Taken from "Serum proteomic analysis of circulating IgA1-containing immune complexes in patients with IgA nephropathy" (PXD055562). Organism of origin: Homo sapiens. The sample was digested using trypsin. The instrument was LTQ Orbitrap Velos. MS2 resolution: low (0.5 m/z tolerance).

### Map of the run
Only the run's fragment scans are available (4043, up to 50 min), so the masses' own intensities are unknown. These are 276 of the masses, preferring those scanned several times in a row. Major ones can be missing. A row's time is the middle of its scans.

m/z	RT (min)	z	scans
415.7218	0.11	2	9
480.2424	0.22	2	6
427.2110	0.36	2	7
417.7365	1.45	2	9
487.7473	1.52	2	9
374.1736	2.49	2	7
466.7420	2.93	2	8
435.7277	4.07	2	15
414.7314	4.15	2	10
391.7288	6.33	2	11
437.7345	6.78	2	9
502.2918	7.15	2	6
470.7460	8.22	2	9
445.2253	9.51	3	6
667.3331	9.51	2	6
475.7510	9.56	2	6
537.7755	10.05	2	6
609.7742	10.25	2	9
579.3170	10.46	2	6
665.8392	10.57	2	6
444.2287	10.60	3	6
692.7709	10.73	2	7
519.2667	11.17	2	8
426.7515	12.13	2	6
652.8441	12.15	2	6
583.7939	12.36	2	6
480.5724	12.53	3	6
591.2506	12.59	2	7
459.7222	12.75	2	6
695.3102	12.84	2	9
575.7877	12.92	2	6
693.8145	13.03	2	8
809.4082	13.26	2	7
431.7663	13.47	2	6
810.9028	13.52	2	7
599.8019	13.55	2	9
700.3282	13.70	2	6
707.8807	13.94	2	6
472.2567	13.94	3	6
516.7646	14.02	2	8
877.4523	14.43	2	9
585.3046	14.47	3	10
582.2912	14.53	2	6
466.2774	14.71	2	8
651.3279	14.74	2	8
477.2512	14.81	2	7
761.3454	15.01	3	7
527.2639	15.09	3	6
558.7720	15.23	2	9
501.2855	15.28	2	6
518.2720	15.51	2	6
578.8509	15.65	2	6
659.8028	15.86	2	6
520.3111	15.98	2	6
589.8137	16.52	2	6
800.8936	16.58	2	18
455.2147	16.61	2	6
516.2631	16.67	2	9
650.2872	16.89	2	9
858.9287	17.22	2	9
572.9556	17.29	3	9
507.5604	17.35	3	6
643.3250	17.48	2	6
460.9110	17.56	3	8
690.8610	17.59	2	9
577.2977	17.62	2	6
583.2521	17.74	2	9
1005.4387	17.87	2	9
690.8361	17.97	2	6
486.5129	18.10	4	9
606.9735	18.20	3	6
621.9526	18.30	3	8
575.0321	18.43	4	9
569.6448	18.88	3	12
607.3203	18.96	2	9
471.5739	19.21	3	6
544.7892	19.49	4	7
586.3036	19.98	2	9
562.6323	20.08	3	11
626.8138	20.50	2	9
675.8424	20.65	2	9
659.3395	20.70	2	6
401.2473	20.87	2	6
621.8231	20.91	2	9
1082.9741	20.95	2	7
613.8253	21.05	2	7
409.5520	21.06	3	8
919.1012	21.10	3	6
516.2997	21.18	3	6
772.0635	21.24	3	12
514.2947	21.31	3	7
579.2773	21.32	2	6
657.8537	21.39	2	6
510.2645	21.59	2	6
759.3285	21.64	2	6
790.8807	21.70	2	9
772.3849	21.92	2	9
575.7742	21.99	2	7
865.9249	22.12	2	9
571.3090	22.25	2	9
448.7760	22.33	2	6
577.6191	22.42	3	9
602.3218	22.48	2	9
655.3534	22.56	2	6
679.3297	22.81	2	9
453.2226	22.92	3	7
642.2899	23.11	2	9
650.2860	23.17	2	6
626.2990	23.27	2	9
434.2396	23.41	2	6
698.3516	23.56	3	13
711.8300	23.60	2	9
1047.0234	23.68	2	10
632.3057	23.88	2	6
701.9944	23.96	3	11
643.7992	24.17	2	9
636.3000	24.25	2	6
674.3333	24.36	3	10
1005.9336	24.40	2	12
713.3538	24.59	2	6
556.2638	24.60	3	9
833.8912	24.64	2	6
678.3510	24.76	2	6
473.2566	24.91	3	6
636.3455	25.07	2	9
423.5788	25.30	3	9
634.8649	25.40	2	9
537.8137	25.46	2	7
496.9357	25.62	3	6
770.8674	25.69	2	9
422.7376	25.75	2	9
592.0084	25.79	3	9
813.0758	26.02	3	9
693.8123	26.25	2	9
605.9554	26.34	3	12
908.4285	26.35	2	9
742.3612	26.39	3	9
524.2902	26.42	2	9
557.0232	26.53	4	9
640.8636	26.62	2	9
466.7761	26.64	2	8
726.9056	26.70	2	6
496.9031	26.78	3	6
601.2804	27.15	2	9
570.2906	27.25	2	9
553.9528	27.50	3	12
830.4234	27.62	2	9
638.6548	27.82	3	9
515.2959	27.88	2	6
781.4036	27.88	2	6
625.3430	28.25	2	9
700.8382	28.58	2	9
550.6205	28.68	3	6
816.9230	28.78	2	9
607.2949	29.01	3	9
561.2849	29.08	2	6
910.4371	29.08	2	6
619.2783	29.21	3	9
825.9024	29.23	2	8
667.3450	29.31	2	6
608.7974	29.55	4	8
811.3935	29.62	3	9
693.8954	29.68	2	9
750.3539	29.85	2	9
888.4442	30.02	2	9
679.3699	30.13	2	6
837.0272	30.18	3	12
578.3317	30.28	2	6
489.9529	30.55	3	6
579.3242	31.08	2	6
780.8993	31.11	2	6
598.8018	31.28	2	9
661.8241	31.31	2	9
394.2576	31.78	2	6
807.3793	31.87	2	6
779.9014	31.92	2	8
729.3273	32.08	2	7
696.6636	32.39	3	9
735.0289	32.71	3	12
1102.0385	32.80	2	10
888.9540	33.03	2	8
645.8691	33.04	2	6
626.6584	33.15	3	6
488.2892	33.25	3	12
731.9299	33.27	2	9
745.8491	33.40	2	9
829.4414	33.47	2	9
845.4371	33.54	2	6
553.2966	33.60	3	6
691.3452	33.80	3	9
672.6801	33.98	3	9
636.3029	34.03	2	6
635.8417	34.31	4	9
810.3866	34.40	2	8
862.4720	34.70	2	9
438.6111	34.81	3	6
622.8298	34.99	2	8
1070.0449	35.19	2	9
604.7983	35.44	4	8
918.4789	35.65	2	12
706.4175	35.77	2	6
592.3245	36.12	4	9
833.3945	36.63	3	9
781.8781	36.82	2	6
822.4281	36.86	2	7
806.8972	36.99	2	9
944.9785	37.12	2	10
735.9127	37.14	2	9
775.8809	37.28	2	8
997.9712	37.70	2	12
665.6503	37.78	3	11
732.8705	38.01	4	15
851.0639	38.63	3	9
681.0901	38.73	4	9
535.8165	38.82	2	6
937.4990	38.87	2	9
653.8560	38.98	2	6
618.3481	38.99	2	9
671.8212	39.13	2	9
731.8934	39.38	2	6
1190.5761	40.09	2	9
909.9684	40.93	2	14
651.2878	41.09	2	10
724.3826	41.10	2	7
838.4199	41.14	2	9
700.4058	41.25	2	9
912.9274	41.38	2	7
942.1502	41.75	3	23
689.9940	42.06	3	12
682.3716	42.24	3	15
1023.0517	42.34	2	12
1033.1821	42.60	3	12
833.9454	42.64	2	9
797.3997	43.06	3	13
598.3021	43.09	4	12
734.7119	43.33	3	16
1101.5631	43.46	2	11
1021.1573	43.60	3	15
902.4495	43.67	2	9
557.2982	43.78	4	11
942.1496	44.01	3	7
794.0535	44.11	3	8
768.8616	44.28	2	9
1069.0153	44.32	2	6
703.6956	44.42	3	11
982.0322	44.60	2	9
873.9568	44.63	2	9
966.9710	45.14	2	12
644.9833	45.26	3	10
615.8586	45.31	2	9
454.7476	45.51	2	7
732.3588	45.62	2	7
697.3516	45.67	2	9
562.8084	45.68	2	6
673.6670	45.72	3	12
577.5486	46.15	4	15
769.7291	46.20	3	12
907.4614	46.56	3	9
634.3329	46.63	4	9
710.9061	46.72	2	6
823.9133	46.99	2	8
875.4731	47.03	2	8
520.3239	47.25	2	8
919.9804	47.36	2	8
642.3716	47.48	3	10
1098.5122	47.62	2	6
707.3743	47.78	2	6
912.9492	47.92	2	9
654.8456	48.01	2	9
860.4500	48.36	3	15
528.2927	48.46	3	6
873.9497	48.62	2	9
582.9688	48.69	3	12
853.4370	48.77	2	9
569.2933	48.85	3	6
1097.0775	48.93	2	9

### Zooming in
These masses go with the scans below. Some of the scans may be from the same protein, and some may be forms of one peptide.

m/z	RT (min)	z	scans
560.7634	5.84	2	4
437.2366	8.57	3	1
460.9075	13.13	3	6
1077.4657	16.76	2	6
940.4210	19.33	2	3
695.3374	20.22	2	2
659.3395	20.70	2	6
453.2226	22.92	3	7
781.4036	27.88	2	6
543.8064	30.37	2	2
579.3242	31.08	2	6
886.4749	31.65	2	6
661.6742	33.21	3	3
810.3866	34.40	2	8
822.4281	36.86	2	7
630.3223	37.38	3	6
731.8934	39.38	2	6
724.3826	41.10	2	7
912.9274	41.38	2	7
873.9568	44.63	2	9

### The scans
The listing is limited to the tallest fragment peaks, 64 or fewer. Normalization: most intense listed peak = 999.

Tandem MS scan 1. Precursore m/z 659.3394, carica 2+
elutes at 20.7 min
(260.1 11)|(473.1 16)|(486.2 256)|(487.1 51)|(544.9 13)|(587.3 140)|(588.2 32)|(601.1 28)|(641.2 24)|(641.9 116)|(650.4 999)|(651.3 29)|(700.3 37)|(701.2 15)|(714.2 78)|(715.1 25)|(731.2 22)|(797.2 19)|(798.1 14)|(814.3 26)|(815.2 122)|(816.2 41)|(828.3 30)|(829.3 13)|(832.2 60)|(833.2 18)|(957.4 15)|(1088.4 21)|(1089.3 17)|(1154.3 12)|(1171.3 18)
Possible identities:
* M[+15.9949]EGGGGIPLETLK	98%
Ion assignments:
260.1,y2 +LK
700.3,y6
828.3,b9
957.4,b10 +E
601.1,b7-NH3
650.4,prec-H2O++
701.2,y6 iso1
829.3,b9 iso1

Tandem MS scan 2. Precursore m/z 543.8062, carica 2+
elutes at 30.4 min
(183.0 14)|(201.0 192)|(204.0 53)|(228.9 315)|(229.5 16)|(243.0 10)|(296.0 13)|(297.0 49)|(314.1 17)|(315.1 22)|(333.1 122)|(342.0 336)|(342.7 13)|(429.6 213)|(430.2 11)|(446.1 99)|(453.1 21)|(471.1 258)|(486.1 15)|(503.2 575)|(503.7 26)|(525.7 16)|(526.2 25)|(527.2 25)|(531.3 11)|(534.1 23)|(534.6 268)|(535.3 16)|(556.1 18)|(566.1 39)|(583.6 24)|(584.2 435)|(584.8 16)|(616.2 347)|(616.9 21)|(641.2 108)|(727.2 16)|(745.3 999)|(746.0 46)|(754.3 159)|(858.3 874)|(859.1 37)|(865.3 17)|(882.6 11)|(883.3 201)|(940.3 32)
Possible identities:
* DLIEIGLEGK	99%
Ion assignments:
204.0,y2 +GK
333.1,y3 +E
446.1,y4 +L
503.2,y5 +G
616.2,y6 +I
745.3,y7 +E
858.3,y8 +I
429.6,y8++
228.9,b2 +DL
342.0,b3 +I
471.1,b4 +E
584.2,b5 +I
641.2,b6 +G
754.3,b7 +L
883.3,b8 +E
940.3,b9 +G
315.1,y3-H2O
453.1,b4-H2O
566.1,b5-H2O
201.0,a2
314.1,a3
534.6,prec-H2O++
859.1,y8 iso1

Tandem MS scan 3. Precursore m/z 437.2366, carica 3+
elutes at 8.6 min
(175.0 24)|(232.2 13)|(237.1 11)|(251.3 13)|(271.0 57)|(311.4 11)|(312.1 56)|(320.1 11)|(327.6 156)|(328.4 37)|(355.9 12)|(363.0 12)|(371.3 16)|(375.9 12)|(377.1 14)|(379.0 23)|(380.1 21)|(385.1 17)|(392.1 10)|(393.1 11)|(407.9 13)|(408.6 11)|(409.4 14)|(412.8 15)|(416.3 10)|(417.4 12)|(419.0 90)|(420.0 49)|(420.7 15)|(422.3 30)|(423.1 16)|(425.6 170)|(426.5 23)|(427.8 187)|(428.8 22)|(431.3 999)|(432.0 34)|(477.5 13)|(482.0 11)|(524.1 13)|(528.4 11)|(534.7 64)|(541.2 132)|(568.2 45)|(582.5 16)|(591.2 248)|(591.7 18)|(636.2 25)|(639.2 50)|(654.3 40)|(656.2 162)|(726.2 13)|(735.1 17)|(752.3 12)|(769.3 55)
Possible identities:
* KLEGDLEHRGR	80%
* KLEGLDEHRGR	10%
Two adjacent residues could be the other way round.
Ion assignments (top candidate):
175.0,y1 +R
654.3,y5
327.6,y5++
534.7,y9++
591.2,y10++ +L
656.2,b6
568.2,b10++
636.2,y5-H2O
639.2,b6-NH3
431.3,prec-H2O+++

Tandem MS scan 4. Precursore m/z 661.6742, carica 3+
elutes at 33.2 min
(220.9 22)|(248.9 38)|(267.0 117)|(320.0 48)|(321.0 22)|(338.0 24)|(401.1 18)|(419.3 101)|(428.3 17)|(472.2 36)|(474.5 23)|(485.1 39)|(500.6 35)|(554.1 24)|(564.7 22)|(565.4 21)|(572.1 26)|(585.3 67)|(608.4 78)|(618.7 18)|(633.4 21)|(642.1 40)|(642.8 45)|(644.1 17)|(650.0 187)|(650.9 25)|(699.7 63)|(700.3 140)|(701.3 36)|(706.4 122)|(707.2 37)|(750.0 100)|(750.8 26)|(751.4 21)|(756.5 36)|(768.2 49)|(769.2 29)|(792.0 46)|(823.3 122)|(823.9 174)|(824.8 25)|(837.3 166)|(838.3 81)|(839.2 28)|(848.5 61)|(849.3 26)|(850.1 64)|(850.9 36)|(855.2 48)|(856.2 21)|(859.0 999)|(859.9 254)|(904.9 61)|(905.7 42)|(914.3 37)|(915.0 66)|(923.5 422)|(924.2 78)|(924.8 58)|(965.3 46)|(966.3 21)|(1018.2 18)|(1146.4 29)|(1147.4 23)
Possible identities:
* HEAFSPVSYQHDLALLR	99%
Ion assignments:
401.1,y3 +LLR
472.2,y4 +A
585.3,y5 +L
700.3,y6 +D
608.4,y10++
706.4,y12++ +PV
750.0,y13++ +S
823.9,y14++ +F
859.0,y15++ +A
923.5,y16++ +E
267.0,b2 +HE
338.0,b3 +A
485.1,b4 +F
572.1,b5 +S
768.2,b7 +PV
855.2,b8 +S
1146.4,b10 +YQ
642.1,b11++ +H
699.7,b12++ +D
904.9,b16++
248.9,b2-H2O
320.0,b3-H2O
554.1,b5-H2O
419.3,y7++ or b8-H2O++
837.3,y7 or b8-H2O
701.3,y6 iso1
769.2,b7 iso1
856.2,b8 iso1
1147.4,b10 iso1

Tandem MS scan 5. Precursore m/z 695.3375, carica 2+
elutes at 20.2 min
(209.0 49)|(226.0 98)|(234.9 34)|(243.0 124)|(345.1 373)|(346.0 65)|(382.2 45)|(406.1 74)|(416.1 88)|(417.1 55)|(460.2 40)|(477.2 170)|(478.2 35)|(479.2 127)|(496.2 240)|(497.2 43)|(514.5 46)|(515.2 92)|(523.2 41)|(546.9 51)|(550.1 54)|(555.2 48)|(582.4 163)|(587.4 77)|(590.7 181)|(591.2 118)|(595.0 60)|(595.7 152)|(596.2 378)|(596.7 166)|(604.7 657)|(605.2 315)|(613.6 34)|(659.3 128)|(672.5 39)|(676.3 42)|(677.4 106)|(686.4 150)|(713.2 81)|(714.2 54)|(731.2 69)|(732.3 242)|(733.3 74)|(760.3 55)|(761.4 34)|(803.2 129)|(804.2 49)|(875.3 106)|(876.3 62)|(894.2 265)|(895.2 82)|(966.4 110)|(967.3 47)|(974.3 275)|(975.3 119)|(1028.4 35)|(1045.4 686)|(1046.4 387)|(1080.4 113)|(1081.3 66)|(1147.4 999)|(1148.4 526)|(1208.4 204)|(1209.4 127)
Possible identities:
* NKPGVYTDVAYY	99%
Ion assignments:
345.1,y2 +YY
416.1,y3 +A
515.2,y4 +V
731.2,y6 +TD
894.2,y7 +Y
1147.4,y10 +PGV
243.0,b2 +NK
496.2,b5 +PGV
659.3,b6 +Y
760.3,b7 +T
875.3,b8 +D
974.3,b9 +V
1045.4,b10 +A
1208.4,b11 +Y
604.7,b11++
713.2,y6-H2O
226.0,b2-NH3
479.2,b5-NH3
1028.4,b10-NH3
732.3,a7
686.4,prec-H2O++
761.4,b7 iso1
895.2,y7 iso1
1046.4,b10 iso1
1148.4,y10 iso1
1209.4,b11 iso1

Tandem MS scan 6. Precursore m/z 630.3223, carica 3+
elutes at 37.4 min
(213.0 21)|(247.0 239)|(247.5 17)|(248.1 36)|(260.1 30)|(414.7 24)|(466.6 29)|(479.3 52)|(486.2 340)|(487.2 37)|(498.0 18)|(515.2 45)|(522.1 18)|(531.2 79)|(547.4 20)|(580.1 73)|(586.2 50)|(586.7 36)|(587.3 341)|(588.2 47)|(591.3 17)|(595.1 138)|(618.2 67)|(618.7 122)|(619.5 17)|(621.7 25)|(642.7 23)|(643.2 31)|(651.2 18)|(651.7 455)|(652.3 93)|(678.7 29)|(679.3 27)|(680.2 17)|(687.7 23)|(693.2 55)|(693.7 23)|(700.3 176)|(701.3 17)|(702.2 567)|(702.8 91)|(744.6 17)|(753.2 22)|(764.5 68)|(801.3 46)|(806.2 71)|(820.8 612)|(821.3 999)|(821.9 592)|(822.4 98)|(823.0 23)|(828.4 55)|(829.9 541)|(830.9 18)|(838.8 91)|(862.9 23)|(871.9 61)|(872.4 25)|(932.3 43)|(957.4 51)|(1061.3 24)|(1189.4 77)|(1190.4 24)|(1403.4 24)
Possible identities:
* VIGNMGQTMEQLTPELK	99%
Ion assignments:
260.1,y2 +LK
486.2,y4 +PE
587.3,y5 +T
700.3,y6 +L
828.4,y7 +Q
414.7,y7++
957.4,y8 +E
479.3,y8++
687.7,y12++
838.8,y15++ +GNM
213.0,b2 +VI
515.2,b5 +GNM
801.3,b8 +GQT
932.3,b9 +M
466.6,b9++
1061.3,b10 +E
531.2,b10++
1189.4,b11 +Q
651.7,b12++ +L
702.2,b13++ +T
871.9,b16++ +PEL
829.9,y15-H2O++
642.7,b12-H2O++
862.9,b16-H2O++
595.1,y10++ or b11++
588.2,y5 iso1
701.3,y6 iso1
1190.4,b11 iso1

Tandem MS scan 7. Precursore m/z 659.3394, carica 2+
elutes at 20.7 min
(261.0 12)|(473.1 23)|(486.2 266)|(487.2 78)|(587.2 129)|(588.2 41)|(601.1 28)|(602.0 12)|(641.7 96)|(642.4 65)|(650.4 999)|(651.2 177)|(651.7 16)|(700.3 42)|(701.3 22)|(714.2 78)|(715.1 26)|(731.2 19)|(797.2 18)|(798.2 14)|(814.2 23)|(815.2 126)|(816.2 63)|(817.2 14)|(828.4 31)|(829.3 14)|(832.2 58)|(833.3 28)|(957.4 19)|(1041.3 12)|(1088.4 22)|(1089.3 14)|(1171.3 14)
Compared with scan 6, the neutral mass is about 571.28 Da lighter. Recurring here: that scan's y4, y5, y6 and y7.
Possible identities:
* QTMEQLTPELK	99%
Ion assignments:
486.2,y4
587.2,y5 +T
700.3,y6 +L
828.4,y7 +Q
1088.4,y9 +ME
832.2,b7
473.1,b4-NH3
601.1,b5-NH3
714.2,b6-NH3
814.2,b7-H2O
815.2,b7-NH3
1041.3,b9-NH3
650.4,prec-H2O++
487.2,y4 iso1
588.2,y5 iso1
602.0,b5-NH3 iso1
701.3,y6 iso1
715.1,b6-NH3 iso1
816.2,b7-NH3 iso1
829.3,y7 iso1
833.3,b7 iso1
1089.3,y9 iso1

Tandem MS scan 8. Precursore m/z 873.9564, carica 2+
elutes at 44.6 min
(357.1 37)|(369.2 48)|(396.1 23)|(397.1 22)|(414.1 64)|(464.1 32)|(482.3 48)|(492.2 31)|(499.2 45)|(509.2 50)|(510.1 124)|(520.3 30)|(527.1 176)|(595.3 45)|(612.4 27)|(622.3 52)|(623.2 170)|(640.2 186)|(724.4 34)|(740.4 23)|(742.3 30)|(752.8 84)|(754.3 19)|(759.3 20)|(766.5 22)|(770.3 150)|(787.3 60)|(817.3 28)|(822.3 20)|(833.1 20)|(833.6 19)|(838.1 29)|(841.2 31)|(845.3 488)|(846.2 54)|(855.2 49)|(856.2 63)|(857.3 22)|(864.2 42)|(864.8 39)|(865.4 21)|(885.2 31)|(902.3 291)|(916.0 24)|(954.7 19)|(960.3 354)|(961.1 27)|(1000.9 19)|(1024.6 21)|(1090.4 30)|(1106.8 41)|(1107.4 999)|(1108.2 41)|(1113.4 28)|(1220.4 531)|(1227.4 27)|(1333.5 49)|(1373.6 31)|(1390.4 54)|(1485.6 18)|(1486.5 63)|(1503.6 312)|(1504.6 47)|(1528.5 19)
Possible identities:
* IEGNLIFDPNNYLPK	99%
Ion assignments:
357.1,y3 +LPK
520.3,y4 +Y
845.3,y7 +PNN
960.3,y8 +D
1107.4,y9 +F
1220.4,y10 +I
1333.5,y11 +L
724.4,y12++ +N
752.8,y13++ +G
817.3,y14++ +E
414.1,b4
527.1,b5 +L
640.2,b6 +I
787.3,b7 +F
902.3,b8 +D
1113.4,b10 +PN
1227.4,b11 +N
1390.4,b12 +Y
1503.6,b13 +L
1090.4,y9-NH3
396.1,b4-H2O
509.2,b5-H2O
510.1,b5-NH3
622.3,b6-H2O
623.2,b6-NH3
770.3,b7-NH3
885.2,b8-NH3
1373.6,b12-NH3
1485.6,b13-H2O
499.2,a5
612.4,a6
759.3,a7
864.8,prec-H2O++
846.2,y7 iso1

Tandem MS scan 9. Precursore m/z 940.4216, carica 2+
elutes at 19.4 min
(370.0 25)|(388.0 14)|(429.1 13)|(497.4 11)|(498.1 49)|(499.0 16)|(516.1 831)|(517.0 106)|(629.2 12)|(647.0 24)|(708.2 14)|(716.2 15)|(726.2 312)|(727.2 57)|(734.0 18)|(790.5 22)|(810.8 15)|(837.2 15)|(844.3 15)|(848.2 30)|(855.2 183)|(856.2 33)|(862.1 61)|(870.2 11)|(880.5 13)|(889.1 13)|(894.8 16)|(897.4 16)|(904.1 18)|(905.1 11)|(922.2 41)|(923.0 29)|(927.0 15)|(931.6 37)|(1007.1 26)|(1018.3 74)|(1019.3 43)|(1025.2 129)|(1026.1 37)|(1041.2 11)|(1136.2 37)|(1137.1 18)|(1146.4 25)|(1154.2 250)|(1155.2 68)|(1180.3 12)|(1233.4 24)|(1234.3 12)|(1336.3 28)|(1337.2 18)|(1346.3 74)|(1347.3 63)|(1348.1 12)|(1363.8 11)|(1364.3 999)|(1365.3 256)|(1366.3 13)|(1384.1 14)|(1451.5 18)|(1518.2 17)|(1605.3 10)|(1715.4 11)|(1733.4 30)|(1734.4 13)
Possible identities:
* AIDEDCSQYEPIPGSQK	99%
Ion assignments:
516.1,y5
726.2,y7 +PI
855.2,y8 +E
1018.3,y9 +Y
1146.4,y10 +Q
1233.4,y11 +S
790.5,y14++ +EDC
848.2,y15++ +D
647.0,b6
862.1,b8 +SQ
1025.2,b9 +Y
1154.2,b10 +E
1364.3,b12 +PI
1733.4,b16
498.1,y5-H2O
1007.1,b9-H2O
1136.2,b10-H2O
1346.3,b12-H2O
517.0,y5 iso1
727.2,y7 iso1
856.2,y8 iso1
1019.3,y9 iso1
1026.1,b9 iso1
1155.2,b10 iso1
1365.3,b12 iso1
1734.4,b16 iso1

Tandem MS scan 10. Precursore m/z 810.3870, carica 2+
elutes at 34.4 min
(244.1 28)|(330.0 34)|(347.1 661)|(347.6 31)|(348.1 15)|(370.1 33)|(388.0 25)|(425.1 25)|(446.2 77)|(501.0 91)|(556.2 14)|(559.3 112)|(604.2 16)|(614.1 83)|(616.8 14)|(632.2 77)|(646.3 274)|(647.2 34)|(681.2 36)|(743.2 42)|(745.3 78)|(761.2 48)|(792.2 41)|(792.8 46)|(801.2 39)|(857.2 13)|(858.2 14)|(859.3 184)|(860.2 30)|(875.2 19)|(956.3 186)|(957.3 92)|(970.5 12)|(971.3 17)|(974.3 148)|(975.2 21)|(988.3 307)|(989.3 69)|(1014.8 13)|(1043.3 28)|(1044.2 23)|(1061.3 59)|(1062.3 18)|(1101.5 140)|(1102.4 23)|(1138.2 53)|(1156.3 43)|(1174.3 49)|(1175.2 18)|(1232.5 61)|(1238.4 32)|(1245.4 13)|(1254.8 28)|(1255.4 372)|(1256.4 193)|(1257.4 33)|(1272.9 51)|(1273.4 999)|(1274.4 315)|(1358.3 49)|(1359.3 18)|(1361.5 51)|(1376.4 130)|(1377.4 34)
Possible identities:
* EEEMLENVSLVCPK	99%
Ion assignments:
244.1,y2 +PK
347.1,y3 +C
446.2,y4 +V
559.3,y5 +L
646.3,y6 +S
745.3,y7 +V
859.3,y8 +N
988.3,y9 +E
1101.5,y10 +L
1232.5,y11 +M
1361.5,y12 +E
681.2,y12++
388.0,b3 +EEE
632.2,b5 +ML
761.2,b6 +E
875.2,b7 +N
974.3,b8 +V
1061.3,b9 +S
1174.3,b10 +L
1273.4,b11 +V
1376.4,b12 +C
330.0,y3-NH3
370.1,b3-H2O
501.0,b4-H2O
614.1,b5-H2O
743.2,b6-H2O
857.2,b7-H2O
858.2,b7-NH3
956.3,b8-H2O
1043.3,b9-H2O
1156.3,b10-H2O
1255.4,b11-H2O
801.2,prec-H2O++
647.2,y6 iso1
860.2,y8 iso1
975.2,b8 iso1
989.3,y9 iso1
1062.3,b9 iso1
1102.4,y10 iso1
1175.2,b10 iso1
1256.4,b11-H2O iso1
1274.4,b11 iso1
1377.4,b12 iso1

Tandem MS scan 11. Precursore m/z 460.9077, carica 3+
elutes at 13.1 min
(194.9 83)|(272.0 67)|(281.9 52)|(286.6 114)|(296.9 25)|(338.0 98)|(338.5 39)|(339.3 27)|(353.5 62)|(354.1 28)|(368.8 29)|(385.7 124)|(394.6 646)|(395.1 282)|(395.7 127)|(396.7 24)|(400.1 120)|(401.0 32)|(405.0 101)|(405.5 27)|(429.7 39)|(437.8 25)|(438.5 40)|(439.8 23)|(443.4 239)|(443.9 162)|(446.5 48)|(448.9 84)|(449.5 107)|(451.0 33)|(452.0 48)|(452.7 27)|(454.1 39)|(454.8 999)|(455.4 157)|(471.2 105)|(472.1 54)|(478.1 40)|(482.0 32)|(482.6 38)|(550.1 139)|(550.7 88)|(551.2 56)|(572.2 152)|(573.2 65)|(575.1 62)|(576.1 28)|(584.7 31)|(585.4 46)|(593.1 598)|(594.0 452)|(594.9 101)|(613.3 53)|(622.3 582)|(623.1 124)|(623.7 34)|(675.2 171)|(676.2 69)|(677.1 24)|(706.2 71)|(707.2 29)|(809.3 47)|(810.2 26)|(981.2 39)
Possible identities:
* HGSPVDICTAKPR	99%
Ion assignments:
272.0,y2 +PR
400.1,y3 +K
471.2,y4 +A
572.2,y5 +T
286.6,y5++
675.2,y6 +C
338.0,y6++
394.6,y7++ +I
550.1,y10++ +PVD
622.3,y12++ +GS
194.9,b2 +HG
281.9,b3 +S
478.1,b5 +PV
593.1,b6 +D
706.2,b7 +I
353.5,b7++
809.3,b8 +C
405.0,b8++
981.2,b10 +TA
385.7,y7-H2O++
575.1,b6-H2O
454.8,prec-H2O+++
401.0,y3 iso1
573.2,y5 iso1
576.1,b6-H2O iso1
676.2,y6 iso1
707.2,b7 iso1
810.2,b8 iso1

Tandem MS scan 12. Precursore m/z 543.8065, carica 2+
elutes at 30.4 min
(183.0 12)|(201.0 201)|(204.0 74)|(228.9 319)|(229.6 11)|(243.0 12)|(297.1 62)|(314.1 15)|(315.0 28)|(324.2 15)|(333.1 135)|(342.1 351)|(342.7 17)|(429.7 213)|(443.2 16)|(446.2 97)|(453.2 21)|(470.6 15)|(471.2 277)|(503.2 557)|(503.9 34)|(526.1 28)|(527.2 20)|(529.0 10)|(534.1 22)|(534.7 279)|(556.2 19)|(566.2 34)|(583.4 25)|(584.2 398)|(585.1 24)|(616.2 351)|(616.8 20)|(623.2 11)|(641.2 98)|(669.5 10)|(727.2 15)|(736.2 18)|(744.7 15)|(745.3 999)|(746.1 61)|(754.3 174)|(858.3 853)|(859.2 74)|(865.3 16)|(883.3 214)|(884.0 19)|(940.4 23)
The same precursor as scan 2 and at about the same time. Recurring here: scan 2's y2, y3, y4, y5, y6, y7, y8 and y8++.
Possible identities:
* DLIEIGLEGK	99%
Ion assignments:
204.0,y2 +GK
333.1,y3 +E
446.2,y4 +L
503.2,y5 +G
616.2,y6 +I
745.3,y7 +E
858.3,y8 +I
429.7,y8++
228.9,b2 +DL
342.1,b3 +I
471.2,b4 +E
584.2,b5 +I
641.2,b6 +G
754.3,b7 +L
883.3,b8 +E
940.4,b9 +G
315.0,y3-H2O
453.2,b4-H2O
566.2,b5-H2O
201.0,a2
534.7,prec-H2O++
585.1,b5 iso1
859.2,y8 iso1

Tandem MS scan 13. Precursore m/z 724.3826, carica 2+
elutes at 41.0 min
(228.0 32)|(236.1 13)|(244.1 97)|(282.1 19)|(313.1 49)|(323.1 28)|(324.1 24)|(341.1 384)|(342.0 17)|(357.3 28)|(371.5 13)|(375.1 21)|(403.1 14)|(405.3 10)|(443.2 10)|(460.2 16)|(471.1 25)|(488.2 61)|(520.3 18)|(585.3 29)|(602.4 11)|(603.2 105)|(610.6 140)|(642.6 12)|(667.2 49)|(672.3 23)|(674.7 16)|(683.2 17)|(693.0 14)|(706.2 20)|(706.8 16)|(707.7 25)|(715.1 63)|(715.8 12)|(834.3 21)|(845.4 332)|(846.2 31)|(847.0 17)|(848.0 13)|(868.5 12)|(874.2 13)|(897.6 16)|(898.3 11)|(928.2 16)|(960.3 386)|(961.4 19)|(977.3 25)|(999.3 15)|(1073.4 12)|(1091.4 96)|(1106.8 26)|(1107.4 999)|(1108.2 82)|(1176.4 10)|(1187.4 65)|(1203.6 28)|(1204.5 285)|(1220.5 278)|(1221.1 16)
Compared with scan 8, this peptide measures about 299.15 Da lighter. The peaks in common include that scan's y3, y7, y8, y9 and y10. Moved by the same mass: scan 8's b5 to 228.0 (b2 here), b6 to 341.1 (b3 here), b7 to 488.2 (b4 here), b8 to 603.2 (b5 here), b12 to 1091.4 (b9 here).
Possible identities:
* NLIFDPNNYLPK	99%
Ion assignments:
244.1,y2 +PK
357.3,y3 +L
375.1,y6++ +NNY
845.4,y7 +P
960.3,y8 +D
1107.4,y9 +F
1220.5,y10 +I
610.6,y10++
667.2,y11++ +L
228.0,b2 +NL
341.1,b3 +I
488.2,b4 +F
603.2,b5 +D
1091.4,b9
1204.5,b10 +L
1203.6,y10-NH3
323.1,b3-H2O
471.1,b4-NH3
585.3,b5-H2O
1187.4,b10-NH3
313.1,a3
672.3,a6
846.2,y7 iso1
961.4,y8 iso1
1108.2,y9 iso1

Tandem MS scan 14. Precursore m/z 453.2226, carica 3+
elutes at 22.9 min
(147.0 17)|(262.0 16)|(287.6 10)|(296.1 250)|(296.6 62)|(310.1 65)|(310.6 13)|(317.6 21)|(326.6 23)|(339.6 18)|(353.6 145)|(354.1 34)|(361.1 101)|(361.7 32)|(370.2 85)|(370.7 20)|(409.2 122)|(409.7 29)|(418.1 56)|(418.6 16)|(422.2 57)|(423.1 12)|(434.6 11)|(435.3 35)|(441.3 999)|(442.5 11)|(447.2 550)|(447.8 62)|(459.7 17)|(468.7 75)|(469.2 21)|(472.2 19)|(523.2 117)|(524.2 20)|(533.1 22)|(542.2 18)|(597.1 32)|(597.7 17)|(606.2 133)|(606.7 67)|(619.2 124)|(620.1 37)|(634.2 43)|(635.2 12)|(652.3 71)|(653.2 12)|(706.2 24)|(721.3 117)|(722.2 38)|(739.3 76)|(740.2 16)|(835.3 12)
Possible identities:
* GHGTLGESPMPFK	99%
Ion assignments:
619.2,y5
706.2,y6 +S
353.6,y6++
418.1,y7++ +E
523.2,b6
652.3,b7 +E
326.6,b7++
739.3,b8 +S
370.2,b8++
606.2,b12++
409.2,y7-H2O++
634.2,b7-H2O
317.6,b7-H2O++
721.3,b8-H2O
361.1,b8-H2O++
524.2,b6 iso1
620.1,y5 iso1
635.2,b7-H2O iso1
653.2,b7 iso1
722.2,b8-H2O iso1
740.2,b8 iso1

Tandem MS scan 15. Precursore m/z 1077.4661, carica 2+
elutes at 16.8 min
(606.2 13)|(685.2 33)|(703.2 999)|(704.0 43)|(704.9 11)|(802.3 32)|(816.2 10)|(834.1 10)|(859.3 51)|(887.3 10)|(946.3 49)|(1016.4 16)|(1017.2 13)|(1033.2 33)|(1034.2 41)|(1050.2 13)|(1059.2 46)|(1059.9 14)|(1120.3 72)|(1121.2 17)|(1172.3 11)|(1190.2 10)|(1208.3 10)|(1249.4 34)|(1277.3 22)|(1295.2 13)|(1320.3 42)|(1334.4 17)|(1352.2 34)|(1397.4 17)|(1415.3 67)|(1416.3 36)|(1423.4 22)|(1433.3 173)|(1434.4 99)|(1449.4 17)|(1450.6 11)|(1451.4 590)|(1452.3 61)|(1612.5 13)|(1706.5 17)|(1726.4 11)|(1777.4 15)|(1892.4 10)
Possible identities:
* YTYNYEAESSSGVPGTADSR	99%
Ion assignments:
703.2,y7
802.3,y8 +V
859.3,y9 +G
946.3,y10 +S
1033.2,y11 +S
1120.3,y12 +S
1249.4,y13 +E
1320.3,y14 +A
834.1,b6
1034.2,b8 +AE
1208.3,b10 +SS
1352.2,b12 +SG
1451.4,b13 +V
1706.5,b16 +PGT
685.2,y7-H2O
1190.2,b10-H2O
1277.3,b11-H2O
1334.4,b12-H2O
1433.3,b13-H2O
1423.4,a13
1452.3,b13 iso1

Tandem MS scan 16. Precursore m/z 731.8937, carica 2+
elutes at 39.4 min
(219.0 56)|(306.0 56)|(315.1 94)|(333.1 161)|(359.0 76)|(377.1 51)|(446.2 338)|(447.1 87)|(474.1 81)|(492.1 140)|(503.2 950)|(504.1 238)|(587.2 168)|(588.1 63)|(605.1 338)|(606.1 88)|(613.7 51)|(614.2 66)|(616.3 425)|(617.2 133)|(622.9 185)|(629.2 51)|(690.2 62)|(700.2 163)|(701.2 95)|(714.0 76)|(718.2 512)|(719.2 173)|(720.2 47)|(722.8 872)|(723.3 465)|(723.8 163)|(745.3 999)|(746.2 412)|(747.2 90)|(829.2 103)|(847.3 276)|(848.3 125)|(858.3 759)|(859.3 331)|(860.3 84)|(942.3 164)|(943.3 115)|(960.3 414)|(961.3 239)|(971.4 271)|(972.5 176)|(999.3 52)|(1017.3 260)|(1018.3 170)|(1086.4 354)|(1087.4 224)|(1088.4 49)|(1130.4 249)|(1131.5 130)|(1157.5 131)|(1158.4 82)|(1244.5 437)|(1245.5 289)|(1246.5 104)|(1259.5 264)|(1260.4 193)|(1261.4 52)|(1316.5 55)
Compared with scan 12, this peptide measures about 376.17 Da heavier. The peaks in common include scan 12's y3, y4, y5, y6, y7 and y8. Shifted by that mass: that scan's b2 to 605.1 (b6 here), b3 to 718.2 (b7 here), b4 to 847.3 (b8 here), b5 to 960.3 (b9 here), b6 to 1017.3 (b10 here).
Possible identities:
* FASADLIEIGLEGK	99%
Ion assignments:
333.1,y3 +EGK
446.2,y4 +L
503.2,y5 +G
616.3,y6 +I
745.3,y7 +E
858.3,y8 +I
971.4,y9 +L
1086.4,y10 +D
1157.5,y11 +A
1244.5,y12 +S
622.9,y12++
219.0,b2 +FA
306.0,b3 +S
377.1,b4 +A
492.1,b5 +D
605.1,b6 +L
718.2,b7 +I
847.3,b8 +E
960.3,b9 +I
1017.3,b10 +G
1130.4,b11 +L
1259.5,b12 +E
1316.5,b13 +G
315.1,y3-H2O
613.7,y12-H2O++
359.0,b4-H2O
474.1,b5-H2O
587.2,b6-H2O
700.2,b7-H2O
829.2,b8-H2O
942.3,b9-H2O
999.3,b10-H2O
690.2,a7
722.8,prec-H2O++
447.1,y4 iso1
504.1,y5 iso1
606.1,b6 iso1
617.2,y6 iso1
701.2,b7-H2O iso1
719.2,b7 iso1
746.2,y7 iso1
848.3,b8 iso1
859.3,y8 iso1
943.3,b9-H2O iso1
961.3,b9 iso1
972.5,y9 iso1
1018.3,b10 iso1
1087.4,y10 iso1
1131.5,b11 iso1
1158.4,y11 iso1
1245.5,y12 iso1
1260.4,b12 iso1

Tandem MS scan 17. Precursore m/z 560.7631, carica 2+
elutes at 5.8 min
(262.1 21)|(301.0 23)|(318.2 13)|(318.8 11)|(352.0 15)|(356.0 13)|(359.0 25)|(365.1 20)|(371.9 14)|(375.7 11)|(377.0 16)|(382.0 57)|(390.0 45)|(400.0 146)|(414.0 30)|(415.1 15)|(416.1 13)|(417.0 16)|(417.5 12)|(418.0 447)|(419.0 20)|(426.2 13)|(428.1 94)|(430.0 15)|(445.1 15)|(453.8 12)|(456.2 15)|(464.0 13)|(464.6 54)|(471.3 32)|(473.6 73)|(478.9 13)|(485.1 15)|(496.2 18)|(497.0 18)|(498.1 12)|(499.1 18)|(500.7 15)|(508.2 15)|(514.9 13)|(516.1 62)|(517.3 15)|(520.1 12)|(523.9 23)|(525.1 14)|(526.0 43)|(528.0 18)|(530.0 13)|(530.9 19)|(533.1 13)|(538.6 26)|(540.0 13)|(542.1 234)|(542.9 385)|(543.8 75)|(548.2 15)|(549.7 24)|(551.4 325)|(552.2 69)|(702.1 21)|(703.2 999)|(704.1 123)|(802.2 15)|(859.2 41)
Possible identities:
* SSSGVPGTADSR	99%
Ion assignments:
703.2,y7
473.6,y10++ +SGV
418.0,b5
359.0,y3-H2O
301.0,b4-H2O
400.0,b5-H2O
390.0,a5
551.4,prec-H2O++
419.0,b5 iso1
704.1,y7 iso1

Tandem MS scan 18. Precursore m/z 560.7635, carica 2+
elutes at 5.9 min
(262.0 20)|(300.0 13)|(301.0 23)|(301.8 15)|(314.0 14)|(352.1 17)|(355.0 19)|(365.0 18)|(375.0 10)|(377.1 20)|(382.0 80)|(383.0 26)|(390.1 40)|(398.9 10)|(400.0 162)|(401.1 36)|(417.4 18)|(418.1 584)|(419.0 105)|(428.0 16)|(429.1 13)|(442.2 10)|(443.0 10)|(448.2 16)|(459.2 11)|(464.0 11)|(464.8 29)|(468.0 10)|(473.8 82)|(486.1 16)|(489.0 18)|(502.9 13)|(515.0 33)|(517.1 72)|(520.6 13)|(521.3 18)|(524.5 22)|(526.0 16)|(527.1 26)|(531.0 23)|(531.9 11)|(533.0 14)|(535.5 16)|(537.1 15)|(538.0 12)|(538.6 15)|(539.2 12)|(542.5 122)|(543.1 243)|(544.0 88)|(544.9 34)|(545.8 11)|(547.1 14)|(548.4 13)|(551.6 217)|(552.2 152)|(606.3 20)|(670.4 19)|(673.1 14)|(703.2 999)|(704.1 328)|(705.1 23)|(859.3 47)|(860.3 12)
Same precursor as scan 17 and at about the same time. The peaks in common include that scan's b5, y7 and y10++.
Possible identities:
* SSSGVPGTADSR	99%
Ion assignments:
377.1,y3 +DSR
703.2,y7
473.8,y10++ +SGV
517.1,y11++ +S
418.1,b5
515.0,b6 +P
301.0,b4-H2O
400.0,b5-H2O
390.1,a5
551.6,prec-H2O++
419.0,b5 iso1
704.1,y7 iso1

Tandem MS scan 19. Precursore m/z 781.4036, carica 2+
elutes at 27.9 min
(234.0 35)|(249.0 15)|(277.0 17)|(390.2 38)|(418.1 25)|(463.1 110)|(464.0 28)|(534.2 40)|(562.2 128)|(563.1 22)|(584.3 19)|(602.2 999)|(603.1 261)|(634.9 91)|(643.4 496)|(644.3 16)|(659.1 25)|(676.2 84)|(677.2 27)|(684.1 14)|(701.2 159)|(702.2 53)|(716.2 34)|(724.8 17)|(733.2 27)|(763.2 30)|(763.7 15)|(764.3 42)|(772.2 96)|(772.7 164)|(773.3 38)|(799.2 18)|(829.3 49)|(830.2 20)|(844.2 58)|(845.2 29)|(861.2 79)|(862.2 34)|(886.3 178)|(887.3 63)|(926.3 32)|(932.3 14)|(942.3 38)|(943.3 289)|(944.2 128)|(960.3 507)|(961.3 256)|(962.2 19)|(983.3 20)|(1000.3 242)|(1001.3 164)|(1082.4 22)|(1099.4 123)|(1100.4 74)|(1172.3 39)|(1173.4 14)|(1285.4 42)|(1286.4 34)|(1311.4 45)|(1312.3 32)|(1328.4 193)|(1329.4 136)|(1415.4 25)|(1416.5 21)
Possible identities:
* LYWVNGQVPDGVSK	99%
Ion assignments:
234.0,y2 +SK
390.2,y4 +GV
602.2,y6 +PD
701.2,y7 +V
829.3,y8 +Q
886.3,y9 +G
1000.3,y10 +N
1099.4,y11 +V
1285.4,y12 +W
643.4,y12++
277.0,b2 +LY
463.1,b3 +W
562.2,b4 +V
676.2,b5 +N
733.2,b6 +G
861.2,b7 +Q
960.3,b8 +V
1172.3,b10 +PD
1328.4,b12 +GV
983.3,y10-NH3
1082.4,y11-NH3
659.1,b5-NH3
716.2,b6-NH3
844.2,b7-NH3
942.3,b8-H2O
943.3,b8-NH3
1311.4,b12-NH3
249.0,a2
534.2,a4
772.2,prec-H2O++
464.0,b3 iso1
563.1,b4 iso1
603.1,y6 iso1
677.2,b5 iso1
702.2,y7 iso1
830.2,y8 iso1
845.2,b7-NH3 iso1
862.2,b7 iso1
887.3,y9 iso1
944.2,b8-NH3 iso1
961.3,b8 iso1
1001.3,y10 iso1
1100.4,y11 iso1
1173.4,b10 iso1
1286.4,y12 iso1
1312.3,b12-NH3 iso1
1329.4,b12 iso1

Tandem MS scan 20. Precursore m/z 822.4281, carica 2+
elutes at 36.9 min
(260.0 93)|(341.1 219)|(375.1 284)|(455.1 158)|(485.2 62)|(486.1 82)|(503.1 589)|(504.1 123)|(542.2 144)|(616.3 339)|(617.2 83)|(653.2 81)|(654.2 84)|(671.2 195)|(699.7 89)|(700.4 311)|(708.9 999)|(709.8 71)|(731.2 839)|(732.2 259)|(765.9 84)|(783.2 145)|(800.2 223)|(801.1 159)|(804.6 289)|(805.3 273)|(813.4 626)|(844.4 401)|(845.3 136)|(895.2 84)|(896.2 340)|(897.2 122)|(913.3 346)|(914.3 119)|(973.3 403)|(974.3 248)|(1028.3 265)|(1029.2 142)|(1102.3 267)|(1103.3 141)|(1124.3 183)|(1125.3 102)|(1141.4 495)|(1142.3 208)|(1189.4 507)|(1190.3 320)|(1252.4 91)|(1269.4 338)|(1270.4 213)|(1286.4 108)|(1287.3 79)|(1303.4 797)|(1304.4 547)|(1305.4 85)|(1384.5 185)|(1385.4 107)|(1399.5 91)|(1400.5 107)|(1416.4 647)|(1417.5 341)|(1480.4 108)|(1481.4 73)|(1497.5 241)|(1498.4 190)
Possible identities:
* NILNSEELDIQDLK	99%
Ion assignments:
260.0,y2 +LK
375.1,y3 +D
503.1,y4 +Q
616.3,y5 +I
731.2,y6 +D
844.4,y7 +L
973.3,y8 +E
1102.3,y9 +E
1189.4,y10 +S
1303.4,y11 +N
1416.4,y12 +L
708.9,y12++
341.1,b3 +NIL
455.1,b4 +N
542.2,b5 +S
671.2,b6 +E
800.2,b7 +E
913.3,b8 +L
1028.3,b9 +D
1141.4,b10 +I
1269.4,b11 +Q
1384.5,b12 +D
1497.5,b13 +L
485.2,y4-H2O
486.1,y4-NH3
1286.4,y11-NH3
699.7,y12-H2O++
653.2,b6-H2O
654.2,b6-NH3
783.2,b7-NH3
895.2,b8-H2O
896.2,b8-NH3
1124.3,b10-NH3
1252.4,b11-NH3
813.4,prec-H2O++
504.1,y4 iso1
617.2,y5 iso1
732.2,y6 iso1
845.3,y7 iso1
897.2,b8-NH3 iso1
914.3,b8 iso1
974.3,y8 iso1
1029.2,b9 iso1
1103.3,y9 iso1
1125.3,b10-NH3 iso1
1142.3,b10 iso1
1190.3,y10 iso1
1270.4,b11 iso1
1287.3,y11-NH3 iso1
1304.4,y11 iso1
1385.4,b12 iso1
1417.5,y12 iso1
1498.4,b13 iso1

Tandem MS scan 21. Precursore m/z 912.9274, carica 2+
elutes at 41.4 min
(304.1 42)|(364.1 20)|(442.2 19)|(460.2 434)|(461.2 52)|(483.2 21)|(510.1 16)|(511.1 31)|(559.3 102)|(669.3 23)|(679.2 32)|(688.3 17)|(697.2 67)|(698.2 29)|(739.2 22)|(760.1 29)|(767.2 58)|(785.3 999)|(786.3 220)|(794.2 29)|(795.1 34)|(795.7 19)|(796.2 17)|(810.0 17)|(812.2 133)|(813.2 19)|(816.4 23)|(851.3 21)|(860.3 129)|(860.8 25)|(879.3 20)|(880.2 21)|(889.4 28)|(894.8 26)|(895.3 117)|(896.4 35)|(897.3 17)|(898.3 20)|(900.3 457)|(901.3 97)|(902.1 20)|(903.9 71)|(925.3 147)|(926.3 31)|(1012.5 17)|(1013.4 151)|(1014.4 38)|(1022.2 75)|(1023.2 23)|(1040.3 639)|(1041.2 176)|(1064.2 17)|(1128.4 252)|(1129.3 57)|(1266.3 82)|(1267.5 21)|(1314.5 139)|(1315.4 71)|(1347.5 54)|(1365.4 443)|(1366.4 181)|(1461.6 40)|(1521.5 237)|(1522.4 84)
Possible identities:
* FSEFWDLDPEVRPTS	99%
Ion assignments:
304.1,y3 +PTS
460.2,y4 +R
559.3,y5 +V
688.3,y6 +E
785.3,y7 +P
900.3,y8 +D
1013.4,y9 +L
1128.4,y10 +D
1314.5,y11 +W
1461.6,y12 +F
364.1,b3 +FSE
511.1,b4 +F
697.2,b5 +W
812.2,b6 +D
925.3,b7 +L
1040.3,b8 +D
1266.3,b10 +PE
1365.4,b11 +V
1521.5,b12 +R
860.3,b14++ +PT
442.2,y4-H2O
767.2,y7-H2O
679.2,b5-H2O
794.2,b6-H2O
1022.2,b8-H2O
1347.5,b11-H2O
483.2,a4
669.3,a5
903.9,prec-H2O++
461.2,y4 iso1
698.2,b5 iso1
786.3,y7 iso1
813.2,b6 iso1
901.3,y8 iso1
926.3,b7 iso1
1014.4,y9 iso1
1023.2,b8-H2O iso1
1041.2,b8 iso1
1129.3,y10 iso1
1267.5,b10 iso1
1315.4,y11 iso1
1366.4,b11 iso1
1522.4,b12 iso1

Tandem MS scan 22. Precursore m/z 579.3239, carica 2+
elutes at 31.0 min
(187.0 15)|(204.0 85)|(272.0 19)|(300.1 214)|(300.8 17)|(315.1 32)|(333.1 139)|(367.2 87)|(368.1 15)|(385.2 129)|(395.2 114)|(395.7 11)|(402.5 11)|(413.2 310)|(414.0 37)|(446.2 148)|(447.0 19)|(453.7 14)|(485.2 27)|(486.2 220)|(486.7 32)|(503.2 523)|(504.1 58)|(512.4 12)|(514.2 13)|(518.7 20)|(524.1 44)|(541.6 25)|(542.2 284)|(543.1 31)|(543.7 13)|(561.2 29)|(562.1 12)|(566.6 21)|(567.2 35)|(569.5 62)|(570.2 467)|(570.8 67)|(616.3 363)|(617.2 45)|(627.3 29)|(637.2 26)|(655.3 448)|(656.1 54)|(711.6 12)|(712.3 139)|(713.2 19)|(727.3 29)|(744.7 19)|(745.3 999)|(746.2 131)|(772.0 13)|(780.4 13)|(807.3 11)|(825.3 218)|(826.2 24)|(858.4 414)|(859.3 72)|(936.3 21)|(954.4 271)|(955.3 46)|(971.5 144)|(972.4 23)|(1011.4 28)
Against scan 12, the neutral mass is about 71.03 Da heavier. The peaks in common include that scan's y2, y3, y4, y5, y6, y7 and y8. Moved by the same mass: that scan's b2 to 300.1 (b3 here), b3 to 413.2 (b4 here), b4 to 542.2 (b5 here), b5 to 655.3 (b6 here), b6 to 712.3 (b7 here).
Possible identities:
* ADLIEIGLEGK	99%
Ion assignments:
204.0,y2 +GK
333.1,y3 +E
446.2,y4 +L
503.2,y5 +G
616.3,y6 +I
745.3,y7 +E
858.4,y8 +I
971.5,y9 +L
300.1,b3 +ADL
413.2,b4 +I
542.2,b5 +E
655.3,b6 +I
712.3,b7 +G
825.3,b8 +L
954.4,b9 +E
1011.4,b10 +G
315.1,y3-H2O
485.2,y5-H2O
727.3,y7-H2O
395.2,b4-H2O
524.1,b5-H2O
637.2,b6-H2O
936.3,b9-H2O
385.2,a4
627.3,a6
486.2,y5-NH3 or y9++
570.2,prec-H2O++
414.0,b4 iso1
447.0,y4 iso1
504.1,y5 iso1
543.1,b5 iso1
617.2,y6 iso1
656.1,b6 iso1
713.2,b7 iso1
746.2,y7 iso1
826.2,b8 iso1
859.3,y8 iso1
955.3,b9 iso1
972.4,y9 iso1

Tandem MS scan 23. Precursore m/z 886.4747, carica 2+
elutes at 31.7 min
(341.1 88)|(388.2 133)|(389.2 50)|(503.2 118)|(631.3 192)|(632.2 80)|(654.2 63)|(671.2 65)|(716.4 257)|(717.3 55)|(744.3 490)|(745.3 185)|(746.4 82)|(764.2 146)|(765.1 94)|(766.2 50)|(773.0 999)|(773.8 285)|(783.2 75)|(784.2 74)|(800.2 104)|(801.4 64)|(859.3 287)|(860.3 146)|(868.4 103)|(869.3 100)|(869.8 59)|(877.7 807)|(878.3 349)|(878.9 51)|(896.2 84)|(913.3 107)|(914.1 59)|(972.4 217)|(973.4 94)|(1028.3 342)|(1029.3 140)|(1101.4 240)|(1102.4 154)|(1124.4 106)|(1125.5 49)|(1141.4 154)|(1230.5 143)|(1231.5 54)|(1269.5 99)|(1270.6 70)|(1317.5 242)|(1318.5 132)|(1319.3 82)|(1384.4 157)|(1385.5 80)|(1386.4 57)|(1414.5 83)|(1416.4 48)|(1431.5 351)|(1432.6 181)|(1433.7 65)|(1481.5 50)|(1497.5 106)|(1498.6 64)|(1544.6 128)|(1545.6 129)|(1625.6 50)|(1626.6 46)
Relative to scan 20, the neutral mass is about 128.09 Da heavier. Shared peaks include that scan's b6, b7, b8, b9, b10, b11, b12 and b13. Shifted by that mass: that scan's y2 to 388.2 (y3 here), y3 to 503.2 (y4 here), y4 to 631.3 (y5 here), y5 to 744.3 (y6 here), y6 to 859.3 (y7 here).
Possible identities:
* NILNSEELDIQDLKK	99%
Ion assignments:
388.2,y3 +LKK
503.2,y4 +D
631.3,y5 +Q
744.3,y6 +I
859.3,y7 +D
972.4,y8 +L
1101.4,y9 +E
1230.5,y10 +E
1317.5,y11 +S
1431.5,y12 +N
716.4,y12++
1544.6,y13 +L
773.0,y13++
341.1,b3 +NIL
671.2,b6 +NSE
800.2,b7 +E
913.3,b8 +L
1028.3,b9 +D
1141.4,b10 +I
1269.5,b11 +Q
1384.4,b12 +D
1497.5,b13 +L
1625.6,b14 +K
1414.5,y12-NH3
654.2,b6-NH3
783.2,b7-NH3
896.2,b8-NH3
1124.4,b10-NH3
877.7,prec-H2O++
878.3,prec-NH3++
389.2,y3 iso1
632.2,y5 iso1
745.3,y6 iso1
801.4,b7 iso1
860.3,y7 iso1
914.1,b8 iso1
973.4,y8 iso1
1029.3,b9 iso1
1102.4,y9 iso1
1125.5,b10-NH3 iso1
1231.5,y10 iso1
1270.6,b11 iso1
1318.5,y11 iso1
1385.5,b12 iso1
1432.6,y12 iso1
1498.6,b13 iso1
1545.6,y13 iso1
1626.6,b14 iso1

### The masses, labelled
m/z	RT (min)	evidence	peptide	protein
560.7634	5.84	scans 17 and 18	SSSGVPGTADSR	APOB
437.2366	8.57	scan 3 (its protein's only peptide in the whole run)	KLEGDLEHRGR (uncertain)	FAM184B, if the peptide is right (rests on one peptide)
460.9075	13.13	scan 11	HGSPVDICTAKPR	SERPINC1
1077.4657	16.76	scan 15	YTYNYEAESSSGVPGTADSR	APOB
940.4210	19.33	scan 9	AIDEDCSQYEPIPGSQK	C8A
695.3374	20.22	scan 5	NKPGVYTDVAYY	F12
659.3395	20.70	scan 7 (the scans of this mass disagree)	QTMEQLTPELK	APOB
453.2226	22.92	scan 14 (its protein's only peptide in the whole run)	GHGTLGESPMPFK	TMC2 (rests on one peptide)
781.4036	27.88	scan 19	LYWVNGQVPDGVSK	APOB
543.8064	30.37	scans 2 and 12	DLIEIGLEGK	APOB
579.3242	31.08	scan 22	ADLIEIGLEGK	APOB
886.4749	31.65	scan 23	NILNSEELDIQDLKK	APOB
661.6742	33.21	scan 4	HEAFSPVSYQHDLALLR	F12
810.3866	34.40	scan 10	EEEMLENVSLVCPK	APOB
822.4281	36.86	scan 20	NILNSEELDIQDLK	APOB
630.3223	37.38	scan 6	VIGNMGQTMEQLTPELK	APOB
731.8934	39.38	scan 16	FASADLIEIGLEGK	APOB
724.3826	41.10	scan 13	NLIFDPNNYLPK	APOB
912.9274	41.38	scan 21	FSEFWDLDPEVRPTS	APOC3
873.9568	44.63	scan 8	IEGNLIFDPNNYLPK	APOB

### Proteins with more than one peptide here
- Scans 2, 6, 7, 8, 10, 12, 13, 15, 16, 17, 18, 19, 20, 22 and 23: 13 peptides of Apolipoprotein B-100 (APOB, P04114). These scans cover residues 28-41, 52-71, 491-507, 599-613, 655-669, 682-695 and 719-732 of its 4563 residues.
- Scans 4 and 5: 2 peptides of Coagulation factor XII (F12, P00748). These scans cover residues 450-466 and 594-605 of its 615 residues.